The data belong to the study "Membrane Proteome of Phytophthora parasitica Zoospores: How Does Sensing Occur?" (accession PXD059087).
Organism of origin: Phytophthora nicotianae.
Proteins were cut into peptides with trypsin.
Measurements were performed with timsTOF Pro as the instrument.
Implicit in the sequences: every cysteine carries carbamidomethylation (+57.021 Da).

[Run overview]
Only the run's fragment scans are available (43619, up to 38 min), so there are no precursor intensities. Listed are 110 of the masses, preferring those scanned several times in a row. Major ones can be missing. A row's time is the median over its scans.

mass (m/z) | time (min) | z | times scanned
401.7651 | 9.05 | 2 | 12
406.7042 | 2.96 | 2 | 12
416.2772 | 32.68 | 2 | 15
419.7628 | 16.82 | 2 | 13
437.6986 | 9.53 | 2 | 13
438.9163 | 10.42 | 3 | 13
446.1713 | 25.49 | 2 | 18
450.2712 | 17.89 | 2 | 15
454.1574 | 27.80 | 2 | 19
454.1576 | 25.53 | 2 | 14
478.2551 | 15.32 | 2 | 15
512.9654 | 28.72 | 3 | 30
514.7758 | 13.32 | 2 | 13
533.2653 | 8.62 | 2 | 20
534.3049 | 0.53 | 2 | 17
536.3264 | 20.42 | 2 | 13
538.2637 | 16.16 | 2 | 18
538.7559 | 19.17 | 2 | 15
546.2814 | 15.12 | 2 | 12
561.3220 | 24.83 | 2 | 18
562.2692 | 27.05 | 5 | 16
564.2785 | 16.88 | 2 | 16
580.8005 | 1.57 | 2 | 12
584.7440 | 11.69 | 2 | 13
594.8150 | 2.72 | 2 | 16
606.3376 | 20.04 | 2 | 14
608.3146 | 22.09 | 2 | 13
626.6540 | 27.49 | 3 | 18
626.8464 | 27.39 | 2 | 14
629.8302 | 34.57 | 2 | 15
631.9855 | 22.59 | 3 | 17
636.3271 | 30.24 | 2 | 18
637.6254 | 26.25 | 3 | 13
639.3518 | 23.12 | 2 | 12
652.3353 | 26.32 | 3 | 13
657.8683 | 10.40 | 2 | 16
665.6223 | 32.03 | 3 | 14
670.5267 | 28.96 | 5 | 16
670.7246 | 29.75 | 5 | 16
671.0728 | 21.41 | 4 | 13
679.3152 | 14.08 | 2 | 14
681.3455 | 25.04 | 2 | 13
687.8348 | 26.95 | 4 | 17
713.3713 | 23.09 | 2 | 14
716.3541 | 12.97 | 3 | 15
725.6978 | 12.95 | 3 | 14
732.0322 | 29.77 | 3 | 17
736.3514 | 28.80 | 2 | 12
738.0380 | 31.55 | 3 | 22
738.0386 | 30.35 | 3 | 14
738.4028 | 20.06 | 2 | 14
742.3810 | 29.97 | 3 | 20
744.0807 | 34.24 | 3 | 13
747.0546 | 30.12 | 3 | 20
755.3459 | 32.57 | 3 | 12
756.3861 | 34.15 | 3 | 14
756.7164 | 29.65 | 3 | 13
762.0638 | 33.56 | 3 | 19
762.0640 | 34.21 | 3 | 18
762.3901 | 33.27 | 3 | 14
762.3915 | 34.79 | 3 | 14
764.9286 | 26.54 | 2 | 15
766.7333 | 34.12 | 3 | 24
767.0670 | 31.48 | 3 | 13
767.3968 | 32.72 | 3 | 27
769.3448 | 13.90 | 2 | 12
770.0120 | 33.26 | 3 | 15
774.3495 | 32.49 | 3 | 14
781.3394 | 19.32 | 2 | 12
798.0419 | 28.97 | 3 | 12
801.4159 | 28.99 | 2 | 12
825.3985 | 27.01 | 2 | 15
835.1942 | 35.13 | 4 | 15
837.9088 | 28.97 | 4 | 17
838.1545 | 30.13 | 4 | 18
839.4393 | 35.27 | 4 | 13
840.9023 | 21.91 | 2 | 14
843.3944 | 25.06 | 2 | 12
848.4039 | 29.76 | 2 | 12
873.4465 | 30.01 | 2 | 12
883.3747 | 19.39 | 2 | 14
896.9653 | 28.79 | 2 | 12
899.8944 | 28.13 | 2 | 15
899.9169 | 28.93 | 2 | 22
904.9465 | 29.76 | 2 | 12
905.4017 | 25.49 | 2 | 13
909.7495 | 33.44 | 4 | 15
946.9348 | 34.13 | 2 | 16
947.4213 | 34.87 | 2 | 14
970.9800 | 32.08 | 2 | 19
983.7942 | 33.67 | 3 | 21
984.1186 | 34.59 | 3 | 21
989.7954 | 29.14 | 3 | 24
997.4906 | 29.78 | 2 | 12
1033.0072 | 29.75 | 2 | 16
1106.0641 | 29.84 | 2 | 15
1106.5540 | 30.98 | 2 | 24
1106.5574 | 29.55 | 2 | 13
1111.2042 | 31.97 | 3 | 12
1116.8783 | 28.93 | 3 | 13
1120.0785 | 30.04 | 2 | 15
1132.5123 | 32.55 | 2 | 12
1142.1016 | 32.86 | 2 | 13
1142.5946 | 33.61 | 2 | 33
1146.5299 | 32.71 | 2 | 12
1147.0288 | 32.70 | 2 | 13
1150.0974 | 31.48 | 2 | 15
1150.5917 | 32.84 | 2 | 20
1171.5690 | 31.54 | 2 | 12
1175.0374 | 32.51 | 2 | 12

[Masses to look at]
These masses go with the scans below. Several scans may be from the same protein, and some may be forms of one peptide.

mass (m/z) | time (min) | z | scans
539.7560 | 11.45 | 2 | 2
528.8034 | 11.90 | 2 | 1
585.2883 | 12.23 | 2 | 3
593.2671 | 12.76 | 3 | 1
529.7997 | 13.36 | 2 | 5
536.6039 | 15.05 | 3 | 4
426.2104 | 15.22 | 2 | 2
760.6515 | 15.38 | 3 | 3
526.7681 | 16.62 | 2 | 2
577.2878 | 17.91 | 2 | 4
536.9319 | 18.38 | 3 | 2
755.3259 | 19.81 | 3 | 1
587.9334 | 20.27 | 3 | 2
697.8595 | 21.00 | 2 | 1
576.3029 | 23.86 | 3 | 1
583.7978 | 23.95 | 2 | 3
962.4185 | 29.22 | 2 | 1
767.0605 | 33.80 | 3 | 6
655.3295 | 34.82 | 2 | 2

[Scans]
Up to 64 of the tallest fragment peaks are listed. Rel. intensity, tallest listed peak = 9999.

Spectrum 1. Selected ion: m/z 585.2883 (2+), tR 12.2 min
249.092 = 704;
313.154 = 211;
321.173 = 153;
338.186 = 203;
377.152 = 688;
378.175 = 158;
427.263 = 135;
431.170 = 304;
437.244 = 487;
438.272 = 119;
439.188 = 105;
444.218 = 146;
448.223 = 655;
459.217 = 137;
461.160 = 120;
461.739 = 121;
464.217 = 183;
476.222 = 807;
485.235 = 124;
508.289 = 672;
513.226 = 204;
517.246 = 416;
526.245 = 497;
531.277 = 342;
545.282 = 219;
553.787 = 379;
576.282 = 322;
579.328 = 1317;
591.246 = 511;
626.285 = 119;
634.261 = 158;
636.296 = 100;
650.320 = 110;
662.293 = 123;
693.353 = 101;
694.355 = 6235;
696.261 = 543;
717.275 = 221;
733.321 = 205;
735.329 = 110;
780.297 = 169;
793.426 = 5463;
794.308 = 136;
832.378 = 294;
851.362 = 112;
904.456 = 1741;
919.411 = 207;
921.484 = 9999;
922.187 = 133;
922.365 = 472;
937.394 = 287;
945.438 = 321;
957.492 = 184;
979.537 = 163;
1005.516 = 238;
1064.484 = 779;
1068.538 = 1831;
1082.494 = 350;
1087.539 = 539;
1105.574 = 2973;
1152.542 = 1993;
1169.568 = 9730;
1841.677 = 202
Labelled peaks:
| m/z | ion |
|---|---|
| 249.09 | b2 |
| 313.15 | b3-64 |
| 338.19 | y2 |
| 377.15 | b3 |
| 448.22 | a4 |
| 476.22 | b4 |
| 508.29 | y4 |
| 526.25 | y9-17^2 |
| 576.28 | parent-18^2 |
| 579.33 | y5 |
| 591.25 | b5 |
| 662.29 | b6 |
| 694.36 | y6 |
| 733.32 | b7 |
| 793.43 | y7 |
| 832.38 | b8 |
| 904.46 | y8-17 |
| 921.48 | y8 |
| 1068.54 | y9 |
| 1169.57 | parent |
Match: TM[Oxidation]QVDAAVYR (99%)

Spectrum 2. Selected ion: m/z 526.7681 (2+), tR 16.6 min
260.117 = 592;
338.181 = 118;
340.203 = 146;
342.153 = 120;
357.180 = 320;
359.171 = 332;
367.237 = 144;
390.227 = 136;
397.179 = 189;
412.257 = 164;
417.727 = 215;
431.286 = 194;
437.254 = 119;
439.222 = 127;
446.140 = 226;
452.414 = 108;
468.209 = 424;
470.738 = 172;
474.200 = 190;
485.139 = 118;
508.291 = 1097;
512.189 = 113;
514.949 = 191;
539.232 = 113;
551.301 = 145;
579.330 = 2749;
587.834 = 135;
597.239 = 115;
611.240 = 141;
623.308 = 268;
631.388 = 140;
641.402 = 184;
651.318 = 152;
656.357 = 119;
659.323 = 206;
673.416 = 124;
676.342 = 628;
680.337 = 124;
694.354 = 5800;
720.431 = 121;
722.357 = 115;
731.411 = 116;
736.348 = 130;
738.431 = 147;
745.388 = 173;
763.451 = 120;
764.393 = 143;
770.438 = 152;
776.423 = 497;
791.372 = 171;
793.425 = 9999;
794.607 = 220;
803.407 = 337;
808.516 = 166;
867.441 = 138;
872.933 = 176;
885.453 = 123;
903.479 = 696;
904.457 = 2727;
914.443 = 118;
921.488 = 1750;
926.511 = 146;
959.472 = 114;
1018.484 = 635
Against scan 1, the neutral mass is about 117.04 Da lighter. Recurring here: scan 1's y2, y4, y5, y6, y7 and y8. Moved by the same mass: scan 1's b5 to 474.20 (b4 here).
Labelled peaks:
| m/z | ion |
|---|---|
| 338.18 | y2 |
| 342.15 | b3-17 |
| 357.18 | internal-VDAA |
| 359.17 | b3 |
| 437.25 | y3 |
| 474.20 | b4 |
| 508.29 | y4 |
| 579.33 | y5 |
| 676.34 | y6-18 |
| 694.35 | y6 |
| 793.43 | y7 |
| 903.48 | y8-18 |
| 904.46 | y8-17 |
| 921.49 | y8 |
Match: MQVDAAVYR (99%)

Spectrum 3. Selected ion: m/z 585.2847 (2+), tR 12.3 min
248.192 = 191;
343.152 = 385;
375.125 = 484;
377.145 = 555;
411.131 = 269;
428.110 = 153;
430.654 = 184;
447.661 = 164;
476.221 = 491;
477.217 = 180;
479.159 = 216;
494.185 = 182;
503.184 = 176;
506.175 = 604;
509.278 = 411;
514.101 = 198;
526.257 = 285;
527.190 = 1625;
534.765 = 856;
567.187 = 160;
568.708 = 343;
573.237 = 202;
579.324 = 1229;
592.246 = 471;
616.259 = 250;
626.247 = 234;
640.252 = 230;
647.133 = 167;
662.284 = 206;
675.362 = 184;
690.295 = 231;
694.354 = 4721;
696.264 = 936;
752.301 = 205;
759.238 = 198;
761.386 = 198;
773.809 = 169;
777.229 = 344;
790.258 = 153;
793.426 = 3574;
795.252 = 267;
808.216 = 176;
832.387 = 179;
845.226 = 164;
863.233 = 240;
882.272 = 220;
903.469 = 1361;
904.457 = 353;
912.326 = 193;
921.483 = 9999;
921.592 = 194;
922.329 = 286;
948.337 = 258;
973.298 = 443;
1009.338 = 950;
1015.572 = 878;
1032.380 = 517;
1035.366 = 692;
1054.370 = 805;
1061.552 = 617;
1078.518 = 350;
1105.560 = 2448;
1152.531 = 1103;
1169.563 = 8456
The same precursor as scan 1 and at about the same time. Shared peaks include that scan's b3, b4, b6, b8, y5, y6, y7 and y8.
Labelled peaks:
| m/z | ion |
|---|---|
| 377.15 | b3 |
| 476.22 | b4 |
| 526.26 | y9-17^2 |
| 534.77 | y9^2 |
| 573.24 | b5-18 |
| 579.32 | y5 |
| 662.28 | b6 |
| 694.35 | y6 |
| 793.43 | y7 |
| 832.39 | b8 |
| 903.47 | y8-18 |
| 904.46 | y8-17 |
| 921.48 | y8 |
| 1169.56 | parent |
Match: TM[Oxidation]QVDAAVYR (99%)

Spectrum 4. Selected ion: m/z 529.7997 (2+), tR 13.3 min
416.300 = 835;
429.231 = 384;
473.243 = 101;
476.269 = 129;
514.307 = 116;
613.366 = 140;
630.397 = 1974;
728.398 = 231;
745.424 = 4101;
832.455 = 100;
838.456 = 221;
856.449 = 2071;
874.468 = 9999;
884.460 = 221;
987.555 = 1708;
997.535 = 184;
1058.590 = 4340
Labelled peaks:
| m/z | ion |
|---|---|
| 416.30 | y3 |
| 613.37 | y5-17 |
| 630.40 | y5 |
| 728.40 | y6-17 |
| 745.42 | y6 |
| 856.45 | y7-18 |
| 874.47 | y7 |
| 987.56 | y8 |
| 1058.59 | parent |
Match: AIEDVDKLR (99%)

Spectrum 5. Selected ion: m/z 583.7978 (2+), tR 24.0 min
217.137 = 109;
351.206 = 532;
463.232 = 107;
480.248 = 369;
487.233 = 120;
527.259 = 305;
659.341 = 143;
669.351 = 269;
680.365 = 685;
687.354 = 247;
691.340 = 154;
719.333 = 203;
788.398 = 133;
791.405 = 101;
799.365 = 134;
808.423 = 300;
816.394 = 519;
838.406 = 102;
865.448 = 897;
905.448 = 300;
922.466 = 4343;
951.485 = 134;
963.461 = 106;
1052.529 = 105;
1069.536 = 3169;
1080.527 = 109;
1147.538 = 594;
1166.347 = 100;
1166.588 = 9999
Labelled peaks:
| m/z | ion |
|---|---|
| 217.14 | a2 |
| 351.21 | y3 |
| 480.25 | y4 |
| 487.23 | b5 |
| 680.37 | y6 |
| 687.35 | b7 |
| 788.40 | a8 |
| 791.41 | y7-17 |
| 799.37 | b8-17 |
| 808.42 | y7 |
| 816.39 | b8 |
| 865.45 | y8 |
| 905.45 | y9-17 |
| 922.47 | y9 |
| 963.46 | b9 |
| 1069.54 | y10 |
| 1166.59 | parent |
Match: PFGGQSLEFGK (99%)

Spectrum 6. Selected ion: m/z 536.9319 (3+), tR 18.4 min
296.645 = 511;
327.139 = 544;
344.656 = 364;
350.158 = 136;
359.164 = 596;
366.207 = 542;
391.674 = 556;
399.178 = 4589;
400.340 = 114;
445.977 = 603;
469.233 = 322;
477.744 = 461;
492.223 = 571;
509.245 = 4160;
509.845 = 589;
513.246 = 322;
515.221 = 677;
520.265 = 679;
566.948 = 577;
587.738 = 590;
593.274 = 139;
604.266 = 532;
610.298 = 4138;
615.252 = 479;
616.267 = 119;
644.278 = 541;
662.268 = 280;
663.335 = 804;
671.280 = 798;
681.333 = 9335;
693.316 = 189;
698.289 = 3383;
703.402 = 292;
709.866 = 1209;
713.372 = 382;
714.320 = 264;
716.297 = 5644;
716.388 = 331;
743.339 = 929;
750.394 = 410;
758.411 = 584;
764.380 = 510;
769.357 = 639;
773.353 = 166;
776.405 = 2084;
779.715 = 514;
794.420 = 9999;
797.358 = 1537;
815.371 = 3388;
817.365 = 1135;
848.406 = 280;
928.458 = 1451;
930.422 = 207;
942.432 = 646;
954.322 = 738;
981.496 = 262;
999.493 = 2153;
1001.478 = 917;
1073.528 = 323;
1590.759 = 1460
Labelled peaks:
| m/z | ion |
|---|---|
| 296.65 | y6-18^2 |
| 399.18 | b7-18^2 |
| 492.22 | y5-17 |
| 509.25 | y5 |
| 593.27 | y6-17 |
| 610.30 | y6 |
| 615.25 | b5 |
| 681.33 | y7 |
| 698.29 | b6-18 |
| 716.30 | b6 |
| 776.41 | y8-18 |
| 794.42 | y8 |
| 797.36 | b7-18 |
| 815.37 | b7 |
| 928.46 | b8 |
| 981.50 | b9-18 |
| 999.49 | b9 |
Match: FHTNN[Deamidated]TVLATGGYGR (50%); alternatively FHTN[Deamidated]NTVLATGGYGR (40%)

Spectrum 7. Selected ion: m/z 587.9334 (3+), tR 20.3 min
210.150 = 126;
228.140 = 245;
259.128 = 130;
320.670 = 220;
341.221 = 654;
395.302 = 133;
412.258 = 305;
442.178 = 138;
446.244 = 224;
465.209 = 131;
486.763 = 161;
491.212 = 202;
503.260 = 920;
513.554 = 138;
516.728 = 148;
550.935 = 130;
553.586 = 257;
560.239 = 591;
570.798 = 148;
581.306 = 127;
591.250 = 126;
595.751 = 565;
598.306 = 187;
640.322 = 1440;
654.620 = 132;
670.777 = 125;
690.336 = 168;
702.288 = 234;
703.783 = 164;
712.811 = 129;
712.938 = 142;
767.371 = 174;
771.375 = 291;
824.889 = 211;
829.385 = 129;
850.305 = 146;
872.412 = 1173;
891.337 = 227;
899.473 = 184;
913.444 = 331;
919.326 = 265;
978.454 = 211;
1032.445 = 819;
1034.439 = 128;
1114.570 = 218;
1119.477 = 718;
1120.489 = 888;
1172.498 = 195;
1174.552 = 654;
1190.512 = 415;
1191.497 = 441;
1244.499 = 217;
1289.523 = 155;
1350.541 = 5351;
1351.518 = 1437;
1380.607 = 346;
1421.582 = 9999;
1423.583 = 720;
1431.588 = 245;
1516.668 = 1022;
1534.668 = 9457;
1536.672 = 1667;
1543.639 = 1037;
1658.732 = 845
Labelled peaks:
| m/z | ion |
|---|---|
| 341.22 | b3 |
| 412.26 | b4 |
| 446.24 | y4 |
| 503.26 | y5 |
| 516.73 | y9^2 |
| 560.24 | y10^2 |
| 640.32 | y6 |
| 702.29 | y13-18^2 |
| 872.41 | y8 |
| 1032.45 | y9 |
| 1119.48 | y10 |
| 1120.49 | y10 isotope |
| 1172.50 | y11-18 |
| 1190.51 | y11 |
| 1350.54 | y12 |
| 1421.58 | y13 |
| 1516.67 | y14-18 |
| 1534.67 | y14 |
Match: NLLACASCTMHGAEAR (99%)

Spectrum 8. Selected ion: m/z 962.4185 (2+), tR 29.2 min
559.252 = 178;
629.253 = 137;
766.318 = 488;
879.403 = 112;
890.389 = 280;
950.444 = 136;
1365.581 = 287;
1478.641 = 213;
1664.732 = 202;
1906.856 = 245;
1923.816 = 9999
Labelled peaks:
| m/z | ion |
|---|---|
| 559.25 | b5 |
| 629.25 | y4 |
| 766.32 | y5 |
| 879.40 | y6 |
| 890.39 | y14^2 |
| 950.44 | y7 |
| 1365.58 | y11 |
| 1478.64 | y12 |
| 1664.73 | y13 |
| 1923.82 | parent |
Match: GSDWLGDQDAIHYMCR (99%)

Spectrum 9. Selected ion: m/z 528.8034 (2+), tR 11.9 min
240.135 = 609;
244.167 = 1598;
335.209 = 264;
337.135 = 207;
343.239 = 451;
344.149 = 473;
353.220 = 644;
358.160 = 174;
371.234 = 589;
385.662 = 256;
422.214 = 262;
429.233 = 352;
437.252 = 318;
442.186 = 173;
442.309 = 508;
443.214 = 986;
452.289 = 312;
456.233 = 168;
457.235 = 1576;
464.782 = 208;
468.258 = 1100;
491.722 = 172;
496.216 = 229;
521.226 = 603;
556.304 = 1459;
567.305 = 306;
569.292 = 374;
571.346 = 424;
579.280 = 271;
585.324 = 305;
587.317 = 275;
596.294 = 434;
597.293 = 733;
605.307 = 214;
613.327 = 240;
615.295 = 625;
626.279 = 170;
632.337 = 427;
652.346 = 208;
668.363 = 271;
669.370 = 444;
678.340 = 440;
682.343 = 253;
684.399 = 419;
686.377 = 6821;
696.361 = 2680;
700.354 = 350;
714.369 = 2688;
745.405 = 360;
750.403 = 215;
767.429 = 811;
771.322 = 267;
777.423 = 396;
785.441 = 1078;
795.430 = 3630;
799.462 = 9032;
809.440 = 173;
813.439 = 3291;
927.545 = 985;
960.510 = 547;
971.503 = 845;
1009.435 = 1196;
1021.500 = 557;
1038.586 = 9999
Labelled peaks:
| m/z | ion |
|---|---|
| 240.14 | b2-18 |
| 244.17 | y2 |
| 343.24 | y3 |
| 344.15 | internal-DEV |
| 353.22 | b3-18 |
| 358.16 | internal-IDE |
| 371.23 | b3 |
| 442.31 | y4 |
| 443.21 | internal-DEVV |
| 457.24 | internal-IDEV |
| 571.35 | y5 |
| 597.29 | b5-18 |
| 615.30 | b5 |
| 668.36 | y6-18 |
| 686.38 | y6 |
| 696.36 | b6-18 |
| 714.37 | b6 |
| 785.44 | a7 |
| 795.43 | b7-18 |
| 799.46 | y7 |
| 813.44 | b7 |
| 927.55 | y8 |
Match: EKIDEVVPK (99%)

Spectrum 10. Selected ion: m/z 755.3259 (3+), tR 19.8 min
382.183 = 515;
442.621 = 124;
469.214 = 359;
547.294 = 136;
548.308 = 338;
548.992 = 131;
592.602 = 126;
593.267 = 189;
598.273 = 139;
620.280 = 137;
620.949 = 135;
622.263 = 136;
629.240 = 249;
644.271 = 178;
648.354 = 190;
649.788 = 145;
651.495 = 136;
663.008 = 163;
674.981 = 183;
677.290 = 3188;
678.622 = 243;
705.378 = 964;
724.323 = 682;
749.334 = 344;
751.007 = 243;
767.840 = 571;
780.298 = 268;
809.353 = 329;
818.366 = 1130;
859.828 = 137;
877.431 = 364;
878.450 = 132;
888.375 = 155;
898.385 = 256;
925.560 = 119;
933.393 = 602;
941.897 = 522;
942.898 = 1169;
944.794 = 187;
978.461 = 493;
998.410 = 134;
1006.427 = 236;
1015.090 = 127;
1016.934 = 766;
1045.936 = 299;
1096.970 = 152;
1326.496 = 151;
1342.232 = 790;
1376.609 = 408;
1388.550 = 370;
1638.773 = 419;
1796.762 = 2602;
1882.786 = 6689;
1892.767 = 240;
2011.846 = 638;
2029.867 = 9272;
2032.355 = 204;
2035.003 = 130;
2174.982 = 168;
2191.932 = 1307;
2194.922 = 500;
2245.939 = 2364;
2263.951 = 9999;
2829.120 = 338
Labelled peaks:
| m/z | ion |
|---|---|
| 382.18 | b3 |
| 469.21 | b4 |
| 547.29 | y5 |
| 620.28 | y12^2 |
| 629.24 | b5 |
| 648.35 | y6 |
| 677.29 | y19^3 |
| 705.38 | y7 |
| 724.32 | y14^2 |
| 767.84 | y15^2 |
| 780.30 | b14^2 |
| 809.35 | y16-18^2 |
| 818.37 | y16^2 |
| 877.43 | y9 |
| 898.39 | y17^2 |
| 933.39 | y18-17^2 |
| 941.90 | y18^2 |
| 978.46 | y10 |
| 1006.43 | y19-18^2 |
| 1096.97 | y20^2 |
| 1376.61 | y13 |
| 1882.79 | y18 |
| 2011.85 | y19-18 |
| 2029.87 | y19 |
| 2263.95 | parent |
Match: AYFSCTSAHTCTGDGTGMALR (99%)

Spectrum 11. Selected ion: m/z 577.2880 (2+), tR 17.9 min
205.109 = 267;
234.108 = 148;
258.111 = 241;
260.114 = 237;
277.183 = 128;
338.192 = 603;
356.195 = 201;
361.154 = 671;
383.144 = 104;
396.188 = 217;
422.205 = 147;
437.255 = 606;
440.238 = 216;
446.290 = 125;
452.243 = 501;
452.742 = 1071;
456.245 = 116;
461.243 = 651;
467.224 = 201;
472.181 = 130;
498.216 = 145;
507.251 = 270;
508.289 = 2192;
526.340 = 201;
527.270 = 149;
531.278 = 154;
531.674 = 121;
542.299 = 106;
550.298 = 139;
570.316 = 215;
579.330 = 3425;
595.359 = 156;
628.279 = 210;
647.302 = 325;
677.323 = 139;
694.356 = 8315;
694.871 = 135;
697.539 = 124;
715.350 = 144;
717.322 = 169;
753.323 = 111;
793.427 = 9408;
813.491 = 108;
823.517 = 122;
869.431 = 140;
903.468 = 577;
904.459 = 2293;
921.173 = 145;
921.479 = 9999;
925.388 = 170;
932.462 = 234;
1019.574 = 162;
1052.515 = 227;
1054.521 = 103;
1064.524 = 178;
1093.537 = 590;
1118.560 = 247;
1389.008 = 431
Against scan 3, this peptide measures about 15.99 Da lighter. The peaks in common include scan 3's y5, y6, y7 and y8. Shifted by that mass: scan 3's b3 to 361.15.
Labelled peaks:
| m/z | ion |
|---|---|
| 258.11 | internal-DAA |
| 361.15 | b3 |
| 437.26 | y3 |
| 452.24 | y8-18^2 |
| 461.24 | y8^2 |
| 508.29 | y4 |
| 579.33 | y5 |
| 628.28 | b6-18 |
| 677.32 | y6-17 |
| 694.36 | y6 |
| 717.32 | b7 |
| 793.43 | y7 |
| 903.47 | y8-18 |
| 904.46 | y8-17 |
| 921.48 | y8 |
| 1052.52 | y9 |
Match: TMQVDAAVYR (99%)

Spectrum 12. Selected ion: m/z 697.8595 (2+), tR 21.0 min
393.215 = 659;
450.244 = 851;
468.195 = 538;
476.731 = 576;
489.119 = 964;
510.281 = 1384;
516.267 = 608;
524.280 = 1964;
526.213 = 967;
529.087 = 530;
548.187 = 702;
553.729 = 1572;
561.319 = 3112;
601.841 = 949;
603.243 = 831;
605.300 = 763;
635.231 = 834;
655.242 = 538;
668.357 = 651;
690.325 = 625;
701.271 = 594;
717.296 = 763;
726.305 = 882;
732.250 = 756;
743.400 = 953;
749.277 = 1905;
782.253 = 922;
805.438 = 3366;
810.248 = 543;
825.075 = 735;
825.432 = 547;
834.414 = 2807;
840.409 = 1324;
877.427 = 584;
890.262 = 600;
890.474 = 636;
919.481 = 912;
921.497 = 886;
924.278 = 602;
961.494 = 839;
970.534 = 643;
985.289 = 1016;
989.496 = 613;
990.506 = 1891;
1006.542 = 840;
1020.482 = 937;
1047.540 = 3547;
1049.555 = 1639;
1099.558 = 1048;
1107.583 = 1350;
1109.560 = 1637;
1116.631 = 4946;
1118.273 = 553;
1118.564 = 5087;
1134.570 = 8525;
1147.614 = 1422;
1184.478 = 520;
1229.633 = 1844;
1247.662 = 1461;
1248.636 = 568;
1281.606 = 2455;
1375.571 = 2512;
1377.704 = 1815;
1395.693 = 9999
Labelled peaks:
| m/z | ion |
|---|---|
| 524.28 | b9^2 |
| 561.32 | b4 |
| 805.44 | b6 |
| 834.41 | y8 |
| 919.48 | b8 |
| 990.51 | y9 |
| 1047.54 | b9 |
| 1118.56 | y10 |
| 1134.57 | b10 |
| 1229.63 | b11-18 |
| 1247.66 | b11 |
Match: IYQRPFGGQSLE (99%)

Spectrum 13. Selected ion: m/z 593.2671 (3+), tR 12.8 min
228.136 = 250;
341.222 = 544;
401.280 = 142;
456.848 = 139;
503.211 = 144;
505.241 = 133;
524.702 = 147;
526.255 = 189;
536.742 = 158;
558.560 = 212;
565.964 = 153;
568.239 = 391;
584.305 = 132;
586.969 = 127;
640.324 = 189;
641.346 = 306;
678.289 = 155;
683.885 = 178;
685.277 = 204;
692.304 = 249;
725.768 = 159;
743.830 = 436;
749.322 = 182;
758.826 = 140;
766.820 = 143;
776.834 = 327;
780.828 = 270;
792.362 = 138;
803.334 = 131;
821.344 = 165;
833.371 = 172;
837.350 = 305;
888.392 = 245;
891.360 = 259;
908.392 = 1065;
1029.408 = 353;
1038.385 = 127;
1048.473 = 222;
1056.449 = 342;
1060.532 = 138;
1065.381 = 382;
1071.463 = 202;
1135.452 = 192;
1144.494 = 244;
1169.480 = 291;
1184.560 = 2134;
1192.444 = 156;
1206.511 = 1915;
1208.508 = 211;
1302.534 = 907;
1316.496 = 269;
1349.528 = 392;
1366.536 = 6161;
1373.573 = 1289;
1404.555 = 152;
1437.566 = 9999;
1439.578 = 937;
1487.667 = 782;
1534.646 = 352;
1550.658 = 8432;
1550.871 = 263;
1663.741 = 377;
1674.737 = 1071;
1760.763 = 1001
Compared with scan 7, the neutral mass is about 16.00 Da heavier. Recurring here: scan 7's b3 and y6. Moved by the same mass, divided by the ion's charge: that scan's y10^2 to 568.24, y11 to 1206.51, y12 to 1366.54, y13 to 1437.57, y14 to 1550.66.
Labelled peaks:
| m/z | ion |
|---|---|
| 228.14 | b2 |
| 341.22 | b3 |
| 568.24 | y10^2 |
| 640.32 | y6 |
| 766.82 | b14^2 |
| 888.39 | y8 |
| 1071.46 | y10-64 |
| 1135.45 | y10 |
| 1206.51 | y11 |
| 1302.53 | y12-64 |
| 1349.53 | y12-17 |
| 1366.54 | y12 |
| 1373.57 | y13-64 |
| 1437.57 | y13 |
| 1550.66 | y14 |
| 1663.74 | y15 |
Match: NLLACASCTM[Oxidation]HGAEAR (99%)

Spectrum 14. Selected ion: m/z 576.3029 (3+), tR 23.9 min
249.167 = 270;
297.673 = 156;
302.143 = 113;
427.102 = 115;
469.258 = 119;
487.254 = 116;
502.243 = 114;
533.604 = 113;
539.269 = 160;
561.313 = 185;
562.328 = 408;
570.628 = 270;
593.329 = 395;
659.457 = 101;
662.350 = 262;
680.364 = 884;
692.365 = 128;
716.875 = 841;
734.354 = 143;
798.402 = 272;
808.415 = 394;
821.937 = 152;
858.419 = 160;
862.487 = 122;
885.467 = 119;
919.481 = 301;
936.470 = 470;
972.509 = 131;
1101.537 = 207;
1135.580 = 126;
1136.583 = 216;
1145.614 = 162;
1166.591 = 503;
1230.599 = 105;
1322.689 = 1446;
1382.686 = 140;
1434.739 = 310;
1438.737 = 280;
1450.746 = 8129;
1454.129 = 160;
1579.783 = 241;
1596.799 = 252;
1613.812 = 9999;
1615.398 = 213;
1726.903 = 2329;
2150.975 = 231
Relative to scan 12, this peptide measures about 332.18 Da heavier. The peaks in common include that scan's b4 and b8. Moved by the same mass: scan 12's y8 to 1166.59 (y11 here), y9 to 1322.69 (y12 here), y10 to 1450.75 (y13 here).
Labelled peaks:
| m/z | ion |
|---|---|
| 561.31 | b4 |
| 570.63 | parent-17^3 |
| 593.33 | y5 |
| 662.35 | y6-18 |
| 680.36 | y6 |
| 716.88 | y13-18^2 |
| 798.40 | y14-18^2 |
| 808.42 | y7 |
| 919.48 | b8 |
| 1166.59 | y11 |
| 1322.69 | y12 |
| 1450.75 | y13 |
| 1596.80 | y14-17 |
| 1613.81 | y14 |
| 1726.90 | parent |
Match: IYQRPFGGQSLEFGK (99%)

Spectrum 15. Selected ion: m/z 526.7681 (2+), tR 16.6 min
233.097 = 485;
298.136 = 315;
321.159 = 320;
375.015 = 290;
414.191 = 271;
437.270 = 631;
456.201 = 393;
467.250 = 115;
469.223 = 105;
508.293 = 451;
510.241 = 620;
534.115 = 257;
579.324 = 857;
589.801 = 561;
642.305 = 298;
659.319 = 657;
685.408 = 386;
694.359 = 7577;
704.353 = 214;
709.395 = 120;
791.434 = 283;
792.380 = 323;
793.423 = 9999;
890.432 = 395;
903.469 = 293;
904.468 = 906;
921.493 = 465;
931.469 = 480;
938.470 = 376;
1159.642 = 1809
The same precursor as scan 2 and at about the same time. Shared peaks include scan 2's y4, y5, y6, y7 and y8.
Labelled peaks:
| m/z | ion |
|---|---|
| 321.16 | y2-17 |
| 456.20 | b4-18 |
| 508.29 | y4 |
| 579.32 | y5 |
| 694.36 | y6 |
| 793.42 | y7 |
| 903.47 | y8-18 |
| 904.47 | y8-17 |
| 921.49 | y8 |
Match: MQVDAAVYR (99%)

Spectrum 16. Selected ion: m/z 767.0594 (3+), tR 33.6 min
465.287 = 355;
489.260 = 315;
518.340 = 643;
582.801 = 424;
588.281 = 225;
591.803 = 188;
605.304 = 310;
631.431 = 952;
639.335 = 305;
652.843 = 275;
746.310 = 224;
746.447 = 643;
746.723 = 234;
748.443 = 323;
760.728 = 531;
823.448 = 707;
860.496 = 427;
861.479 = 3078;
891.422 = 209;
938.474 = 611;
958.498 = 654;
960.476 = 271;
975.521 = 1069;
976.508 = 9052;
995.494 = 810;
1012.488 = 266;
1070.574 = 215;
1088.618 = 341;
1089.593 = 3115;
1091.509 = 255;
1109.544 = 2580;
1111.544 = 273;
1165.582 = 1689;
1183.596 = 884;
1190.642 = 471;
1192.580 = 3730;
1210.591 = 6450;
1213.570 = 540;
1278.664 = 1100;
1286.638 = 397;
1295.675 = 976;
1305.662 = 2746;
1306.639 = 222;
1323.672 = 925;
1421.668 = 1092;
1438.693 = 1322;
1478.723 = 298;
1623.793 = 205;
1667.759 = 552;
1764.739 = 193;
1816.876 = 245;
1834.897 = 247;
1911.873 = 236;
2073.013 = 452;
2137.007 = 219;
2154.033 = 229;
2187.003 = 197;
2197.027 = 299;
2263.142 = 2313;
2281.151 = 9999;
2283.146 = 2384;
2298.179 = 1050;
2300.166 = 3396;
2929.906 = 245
Labelled peaks:
| m/z | ion |
|---|---|
| 652.84 | y11^2 |
| 861.48 | y7 |
| 958.50 | y8-18 |
| 976.51 | y8 |
| 995.49 | b8 |
| 1089.59 | y9 |
| 1109.54 | b9 |
| 1190.64 | y10 |
| 1192.58 | b10-18 |
| 1210.59 | b10 |
| 1295.68 | a11 |
| 1305.66 | b11-18 |
| 1306.64 | b11-17 |
| 1323.67 | b11 |
| 1421.67 | b12-17 |
| 1438.69 | b12 |
Match: VTDRSLIWNTLDTETLELR with an aluminium ion in place of three protons (+23.958 Da) (unlocalised) (40%)

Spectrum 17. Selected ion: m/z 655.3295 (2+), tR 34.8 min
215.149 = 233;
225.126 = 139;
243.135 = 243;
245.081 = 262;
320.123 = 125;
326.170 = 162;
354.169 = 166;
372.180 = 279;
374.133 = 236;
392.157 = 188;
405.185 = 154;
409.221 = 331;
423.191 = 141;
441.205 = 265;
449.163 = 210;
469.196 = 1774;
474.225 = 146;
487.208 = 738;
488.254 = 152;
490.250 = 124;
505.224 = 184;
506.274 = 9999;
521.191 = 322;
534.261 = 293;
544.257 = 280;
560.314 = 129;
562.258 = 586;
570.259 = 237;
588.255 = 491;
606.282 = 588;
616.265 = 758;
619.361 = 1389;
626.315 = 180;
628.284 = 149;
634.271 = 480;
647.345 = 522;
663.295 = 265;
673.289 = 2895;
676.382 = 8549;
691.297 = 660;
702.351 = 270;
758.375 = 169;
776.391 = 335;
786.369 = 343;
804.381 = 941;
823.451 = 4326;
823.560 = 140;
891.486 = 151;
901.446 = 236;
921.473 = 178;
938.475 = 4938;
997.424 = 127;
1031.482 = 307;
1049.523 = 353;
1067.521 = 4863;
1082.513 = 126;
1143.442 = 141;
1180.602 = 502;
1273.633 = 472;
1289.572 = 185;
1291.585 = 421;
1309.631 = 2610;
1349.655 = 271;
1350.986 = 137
Labelled peaks:
| m/z | ion |
|---|---|
| 225.13 | b2-18 |
| 243.14 | b2 |
| 320.12 | internal-DFG |
| 354.17 | b3-18 |
| 372.18 | b3 |
| 409.22 | y3 |
| 469.20 | b4-18 |
| 487.21 | b4 |
| 506.27 | y4 |
| 534.26 | y9^2 |
| 606.28 | a5 |
| 616.27 | b5-18 |
| 619.36 | y5 |
| 634.27 | b5 |
| 673.29 | b6-18 |
| 676.38 | y6 |
| 691.30 | b6 |
| 776.39 | a7 |
| 786.37 | b7-18 |
| 804.38 | b7 |
| 823.45 | y7 |
| 901.45 | b8 |
| 938.48 | y8 |
| 1049.52 | y9-18 |
| 1067.52 | y9 |
| 1180.60 | y10 |
Match: ELEDFGLPFSR (99%)

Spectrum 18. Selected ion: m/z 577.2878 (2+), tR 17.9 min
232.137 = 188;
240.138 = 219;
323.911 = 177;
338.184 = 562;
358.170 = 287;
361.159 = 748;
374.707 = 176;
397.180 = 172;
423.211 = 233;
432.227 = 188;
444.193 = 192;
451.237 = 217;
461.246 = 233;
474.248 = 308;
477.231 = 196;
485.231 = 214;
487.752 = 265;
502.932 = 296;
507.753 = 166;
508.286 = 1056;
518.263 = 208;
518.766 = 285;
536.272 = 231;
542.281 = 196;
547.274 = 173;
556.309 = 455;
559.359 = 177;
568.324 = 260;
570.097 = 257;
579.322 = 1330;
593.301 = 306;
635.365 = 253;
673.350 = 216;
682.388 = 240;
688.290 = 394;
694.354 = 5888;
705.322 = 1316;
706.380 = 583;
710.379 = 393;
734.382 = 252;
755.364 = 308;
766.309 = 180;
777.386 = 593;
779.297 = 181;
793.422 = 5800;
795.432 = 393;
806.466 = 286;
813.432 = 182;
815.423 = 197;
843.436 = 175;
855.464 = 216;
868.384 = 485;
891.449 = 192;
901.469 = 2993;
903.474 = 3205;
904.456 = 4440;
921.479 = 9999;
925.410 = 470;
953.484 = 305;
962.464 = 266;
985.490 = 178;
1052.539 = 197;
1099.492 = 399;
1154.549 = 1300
The same precursor as scan 11 and at about the same time. Recurring here: scan 11's b3, y4, y5, y6, y7, y8, y8^2 and y9.
Labelled peaks:
| m/z | ion |
|---|---|
| 338.18 | y2 |
| 361.16 | b3 |
| 461.25 | y8^2 |
| 508.29 | y4 |
| 579.32 | y5 |
| 694.35 | y6 |
| 793.42 | y7 |
| 903.47 | y8-18 |
| 904.46 | y8-17 |
| 921.48 | y8 |
| 1052.54 | y9 |
Match: TMQVDAAVYR (99%)

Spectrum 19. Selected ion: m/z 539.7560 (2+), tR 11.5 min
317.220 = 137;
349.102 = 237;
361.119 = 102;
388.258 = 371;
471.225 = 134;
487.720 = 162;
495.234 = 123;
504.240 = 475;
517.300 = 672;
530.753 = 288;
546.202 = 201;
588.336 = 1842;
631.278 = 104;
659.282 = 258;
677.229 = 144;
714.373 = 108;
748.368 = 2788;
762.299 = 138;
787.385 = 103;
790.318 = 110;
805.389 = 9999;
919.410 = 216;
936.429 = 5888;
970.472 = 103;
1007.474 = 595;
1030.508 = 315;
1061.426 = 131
Labelled peaks:
| m/z | ion |
|---|---|
| 317.22 | y3 |
| 349.10 | internal-MGC |
| 361.12 | internal-CAE |
| 388.26 | y4 |
| 495.23 | y10-18^2 |
| 504.24 | y10^2 |
| 517.30 | y5 |
| 530.75 | parent-18^2 |
| 588.34 | y6 |
| 748.37 | y7 |
| 762.30 | b8 |
| 787.39 | y8-18 |
| 805.39 | y8 |
| 919.41 | y9-17 |
| 936.43 | y9 |
| 1007.47 | y10 |
Match: AAMGCAEAGLK (99%)

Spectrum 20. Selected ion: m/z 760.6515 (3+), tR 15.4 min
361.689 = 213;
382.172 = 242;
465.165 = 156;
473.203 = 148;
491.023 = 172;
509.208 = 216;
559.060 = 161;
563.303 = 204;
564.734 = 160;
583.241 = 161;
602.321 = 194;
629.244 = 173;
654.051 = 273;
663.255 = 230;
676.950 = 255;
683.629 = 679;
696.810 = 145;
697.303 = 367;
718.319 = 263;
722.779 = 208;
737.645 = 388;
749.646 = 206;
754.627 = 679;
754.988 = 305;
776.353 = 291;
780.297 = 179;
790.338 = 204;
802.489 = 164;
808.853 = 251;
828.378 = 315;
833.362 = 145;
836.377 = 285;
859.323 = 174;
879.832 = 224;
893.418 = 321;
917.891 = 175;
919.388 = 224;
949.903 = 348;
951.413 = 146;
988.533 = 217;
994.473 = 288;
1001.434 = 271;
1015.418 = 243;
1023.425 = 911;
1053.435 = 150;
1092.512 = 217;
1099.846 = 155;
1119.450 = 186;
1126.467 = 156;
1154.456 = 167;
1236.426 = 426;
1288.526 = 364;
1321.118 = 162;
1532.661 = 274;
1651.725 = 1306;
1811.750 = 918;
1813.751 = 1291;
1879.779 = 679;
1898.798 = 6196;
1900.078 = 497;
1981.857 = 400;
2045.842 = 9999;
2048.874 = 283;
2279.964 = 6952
Against scan 10, the neutral mass is about 15.98 Da heavier. Shared peaks include scan 10's b5 and b14^2. Moved by the same mass, divided by the ion's charge: that scan's y9 to 893.42, y18 to 1898.80, y18^2 to 949.90, y19 to 2045.84.
Labelled peaks:
| m/z | ion |
|---|---|
| 382.17 | b3 |
| 563.30 | y5 |
| 629.24 | b5 |
| 696.81 | y13^2 |
| 722.78 | b13^2 |
| 754.99 | parent-17^3 |
| 780.30 | b14^2 |
| 836.38 | y8 |
| 859.32 | b16^2 |
| 893.42 | y9 |
| 949.90 | y18^2 |
| 994.47 | y10 |
| 1023.43 | y19^2 |
| 1053.44 | b20^2 |
| 1126.47 | b10 |
| 1532.66 | y15-18 |
| 1651.73 | y16 |
| 1811.75 | y17 |
| 1898.80 | y18 |
| 1981.86 | y19-64 |
| 2045.84 | y19 |
| 2279.96 | parent |
Match: AYFSCTSAHTCTGDGTGM[Oxidation]ALR (99%)

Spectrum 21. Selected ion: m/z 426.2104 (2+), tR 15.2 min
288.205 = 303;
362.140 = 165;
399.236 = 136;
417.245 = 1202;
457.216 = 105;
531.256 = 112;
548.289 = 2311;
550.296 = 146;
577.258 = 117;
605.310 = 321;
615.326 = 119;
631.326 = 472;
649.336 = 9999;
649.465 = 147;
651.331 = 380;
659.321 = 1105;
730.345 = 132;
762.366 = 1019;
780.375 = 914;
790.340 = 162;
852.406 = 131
Labelled peaks:
| m/z | ion |
|---|---|
| 288.21 | y2 |
| 362.14 | internal-TME |
| 399.24 | y3-18 |
| 417.25 | y3 |
| 531.26 | y4-17 |
| 548.29 | y4 |
| 631.33 | y5-18 |
| 649.34 | y5 |
| 762.37 | y6-18 |
| 780.38 | y6 |
Match: AMTMEIR (99%)

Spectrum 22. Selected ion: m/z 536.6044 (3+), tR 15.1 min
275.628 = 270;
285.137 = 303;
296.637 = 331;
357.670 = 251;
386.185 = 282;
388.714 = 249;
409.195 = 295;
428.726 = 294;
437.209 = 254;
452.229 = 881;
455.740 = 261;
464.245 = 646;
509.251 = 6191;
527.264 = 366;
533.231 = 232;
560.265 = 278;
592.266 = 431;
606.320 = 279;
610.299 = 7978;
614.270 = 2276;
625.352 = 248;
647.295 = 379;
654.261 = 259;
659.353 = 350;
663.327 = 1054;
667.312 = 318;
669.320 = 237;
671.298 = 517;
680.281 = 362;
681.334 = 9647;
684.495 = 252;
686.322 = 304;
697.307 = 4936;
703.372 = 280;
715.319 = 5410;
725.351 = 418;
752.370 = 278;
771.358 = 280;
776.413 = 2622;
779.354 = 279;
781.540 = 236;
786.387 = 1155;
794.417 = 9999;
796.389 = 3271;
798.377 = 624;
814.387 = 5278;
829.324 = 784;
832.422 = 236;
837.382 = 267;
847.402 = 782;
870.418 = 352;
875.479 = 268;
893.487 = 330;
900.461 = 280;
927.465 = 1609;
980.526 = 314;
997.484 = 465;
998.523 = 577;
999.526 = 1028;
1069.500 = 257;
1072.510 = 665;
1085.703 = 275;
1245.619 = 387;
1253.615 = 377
Labelled peaks:
| m/z | ion |
|---|---|
| 285.14 | b2 |
| 386.19 | b3 |
| 388.71 | y8-18^2 |
| 452.23 | y4 |
| 464.25 | b8^2 |
| 509.25 | y5 |
| 610.30 | y6 |
| 614.27 | b5 |
| 663.33 | y7-18 |
| 681.33 | y7 |
| 697.31 | b6-18 |
| 715.32 | b6 |
| 776.41 | y8-18 |
| 794.42 | y8 |
| 796.39 | b7-18 |
| 814.39 | b7 |
| 875.48 | y9-18 |
| 893.49 | y9 |
| 927.47 | b8 |
| 998.52 | b9 |
Match: FHTNNTVLATGGYGR (99%)

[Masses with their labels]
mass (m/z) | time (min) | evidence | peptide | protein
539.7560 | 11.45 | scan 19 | AAMGCAEAGLK | Succinate dehydrogenase [ubiquinone] flavoprotein subunit, mitochondrial (W2M498)
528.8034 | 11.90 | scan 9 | EKIDEVVPK | Succinate dehydrogenase [ubiquinone] flavoprotein subunit, mitochondrial (W2M498)
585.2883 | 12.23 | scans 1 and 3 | TM[Oxidation]QVDAAVYR | Succinate dehydrogenase [ubiquinone] flavoprotein subunit, mitochondrial (W2M498)
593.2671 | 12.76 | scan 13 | NLLACASCTM[Oxidation]HGAEAR | Succinate dehydrogenase [ubiquinone] flavoprotein subunit, mitochondrial (W2M498)
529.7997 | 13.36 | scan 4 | AIEDVDKLR | Succinate dehydrogenase [ubiquinone] flavoprotein subunit, mitochondrial (W2M498)
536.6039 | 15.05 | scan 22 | FHTNNTVLATGGYGR | Succinate dehydrogenase [ubiquinone] flavoprotein subunit, mitochondrial (W2M498)
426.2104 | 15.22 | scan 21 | AMTMEIR | Succinate dehydrogenase [ubiquinone] flavoprotein subunit, mitochondrial (W2M498)
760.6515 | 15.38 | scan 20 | AYFSCTSAHTCTGDGTGM[Oxidation]ALR | Succinate dehydrogenase [ubiquinone] flavoprotein subunit, mitochondrial (W2M498)
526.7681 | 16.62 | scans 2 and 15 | MQVDAAVYR | Succinate dehydrogenase [ubiquinone] flavoprotein subunit, mitochondrial (W2M498)
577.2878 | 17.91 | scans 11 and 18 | TMQVDAAVYR | Succinate dehydrogenase [ubiquinone] flavoprotein subunit, mitochondrial (W2M498)
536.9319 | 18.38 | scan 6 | FHTNN[Deamidated]TVLATGGYGR (site uncertain) | Succinate dehydrogenase [ubiquinone] flavoprotein subunit, mitochondrial (W2M498)
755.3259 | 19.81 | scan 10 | AYFSCTSAHTCTGDGTGMALR | Succinate dehydrogenase [ubiquinone] flavoprotein subunit, mitochondrial (W2M498)
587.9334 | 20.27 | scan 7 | NLLACASCTMHGAEAR | Succinate dehydrogenase [ubiquinone] flavoprotein subunit, mitochondrial (W2M498)
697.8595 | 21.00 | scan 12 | IYQRPFGGQSLE | Succinate dehydrogenase [ubiquinone] flavoprotein subunit, mitochondrial (W2M498)
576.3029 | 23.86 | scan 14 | IYQRPFGGQSLEFGK | Succinate dehydrogenase [ubiquinone] flavoprotein subunit, mitochondrial (W2M498)
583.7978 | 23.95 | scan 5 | PFGGQSLEFGK | Succinate dehydrogenase [ubiquinone] flavoprotein subunit, mitochondrial (W2M498)
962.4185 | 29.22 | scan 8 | GSDWLGDQDAIHYMCR | Succinate dehydrogenase [ubiquinone] flavoprotein subunit, mitochondrial (W2M498)
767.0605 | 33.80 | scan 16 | VTDRSLIWNTLDTETLELR with an aluminium ion in place of three protons (+23.958 Da); the site is not settled (only a guess) | -
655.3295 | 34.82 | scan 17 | ELEDFGLPFSR | Succinate dehydrogenase [ubiquinone] flavoprotein subunit, mitochondrial (W2M498)

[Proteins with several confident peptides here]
- Scans 1, 2, 3, 4, 5, 6, 7, 8, 9, 10, 11, 12, 13, 14, 15, 17, 18, 19, 20, 21 and 22: 14 peptides of Succinate dehydrogenase [ubiquinone] flavoprotein subunit, mitochondrial (L917_00156, W2M498). These scans cover residues 65-75, 118-133, 141-151, 157-171, 237-272, 336-342, 491-499, 517-526, 536-544 and 569-584 of its 645 residues.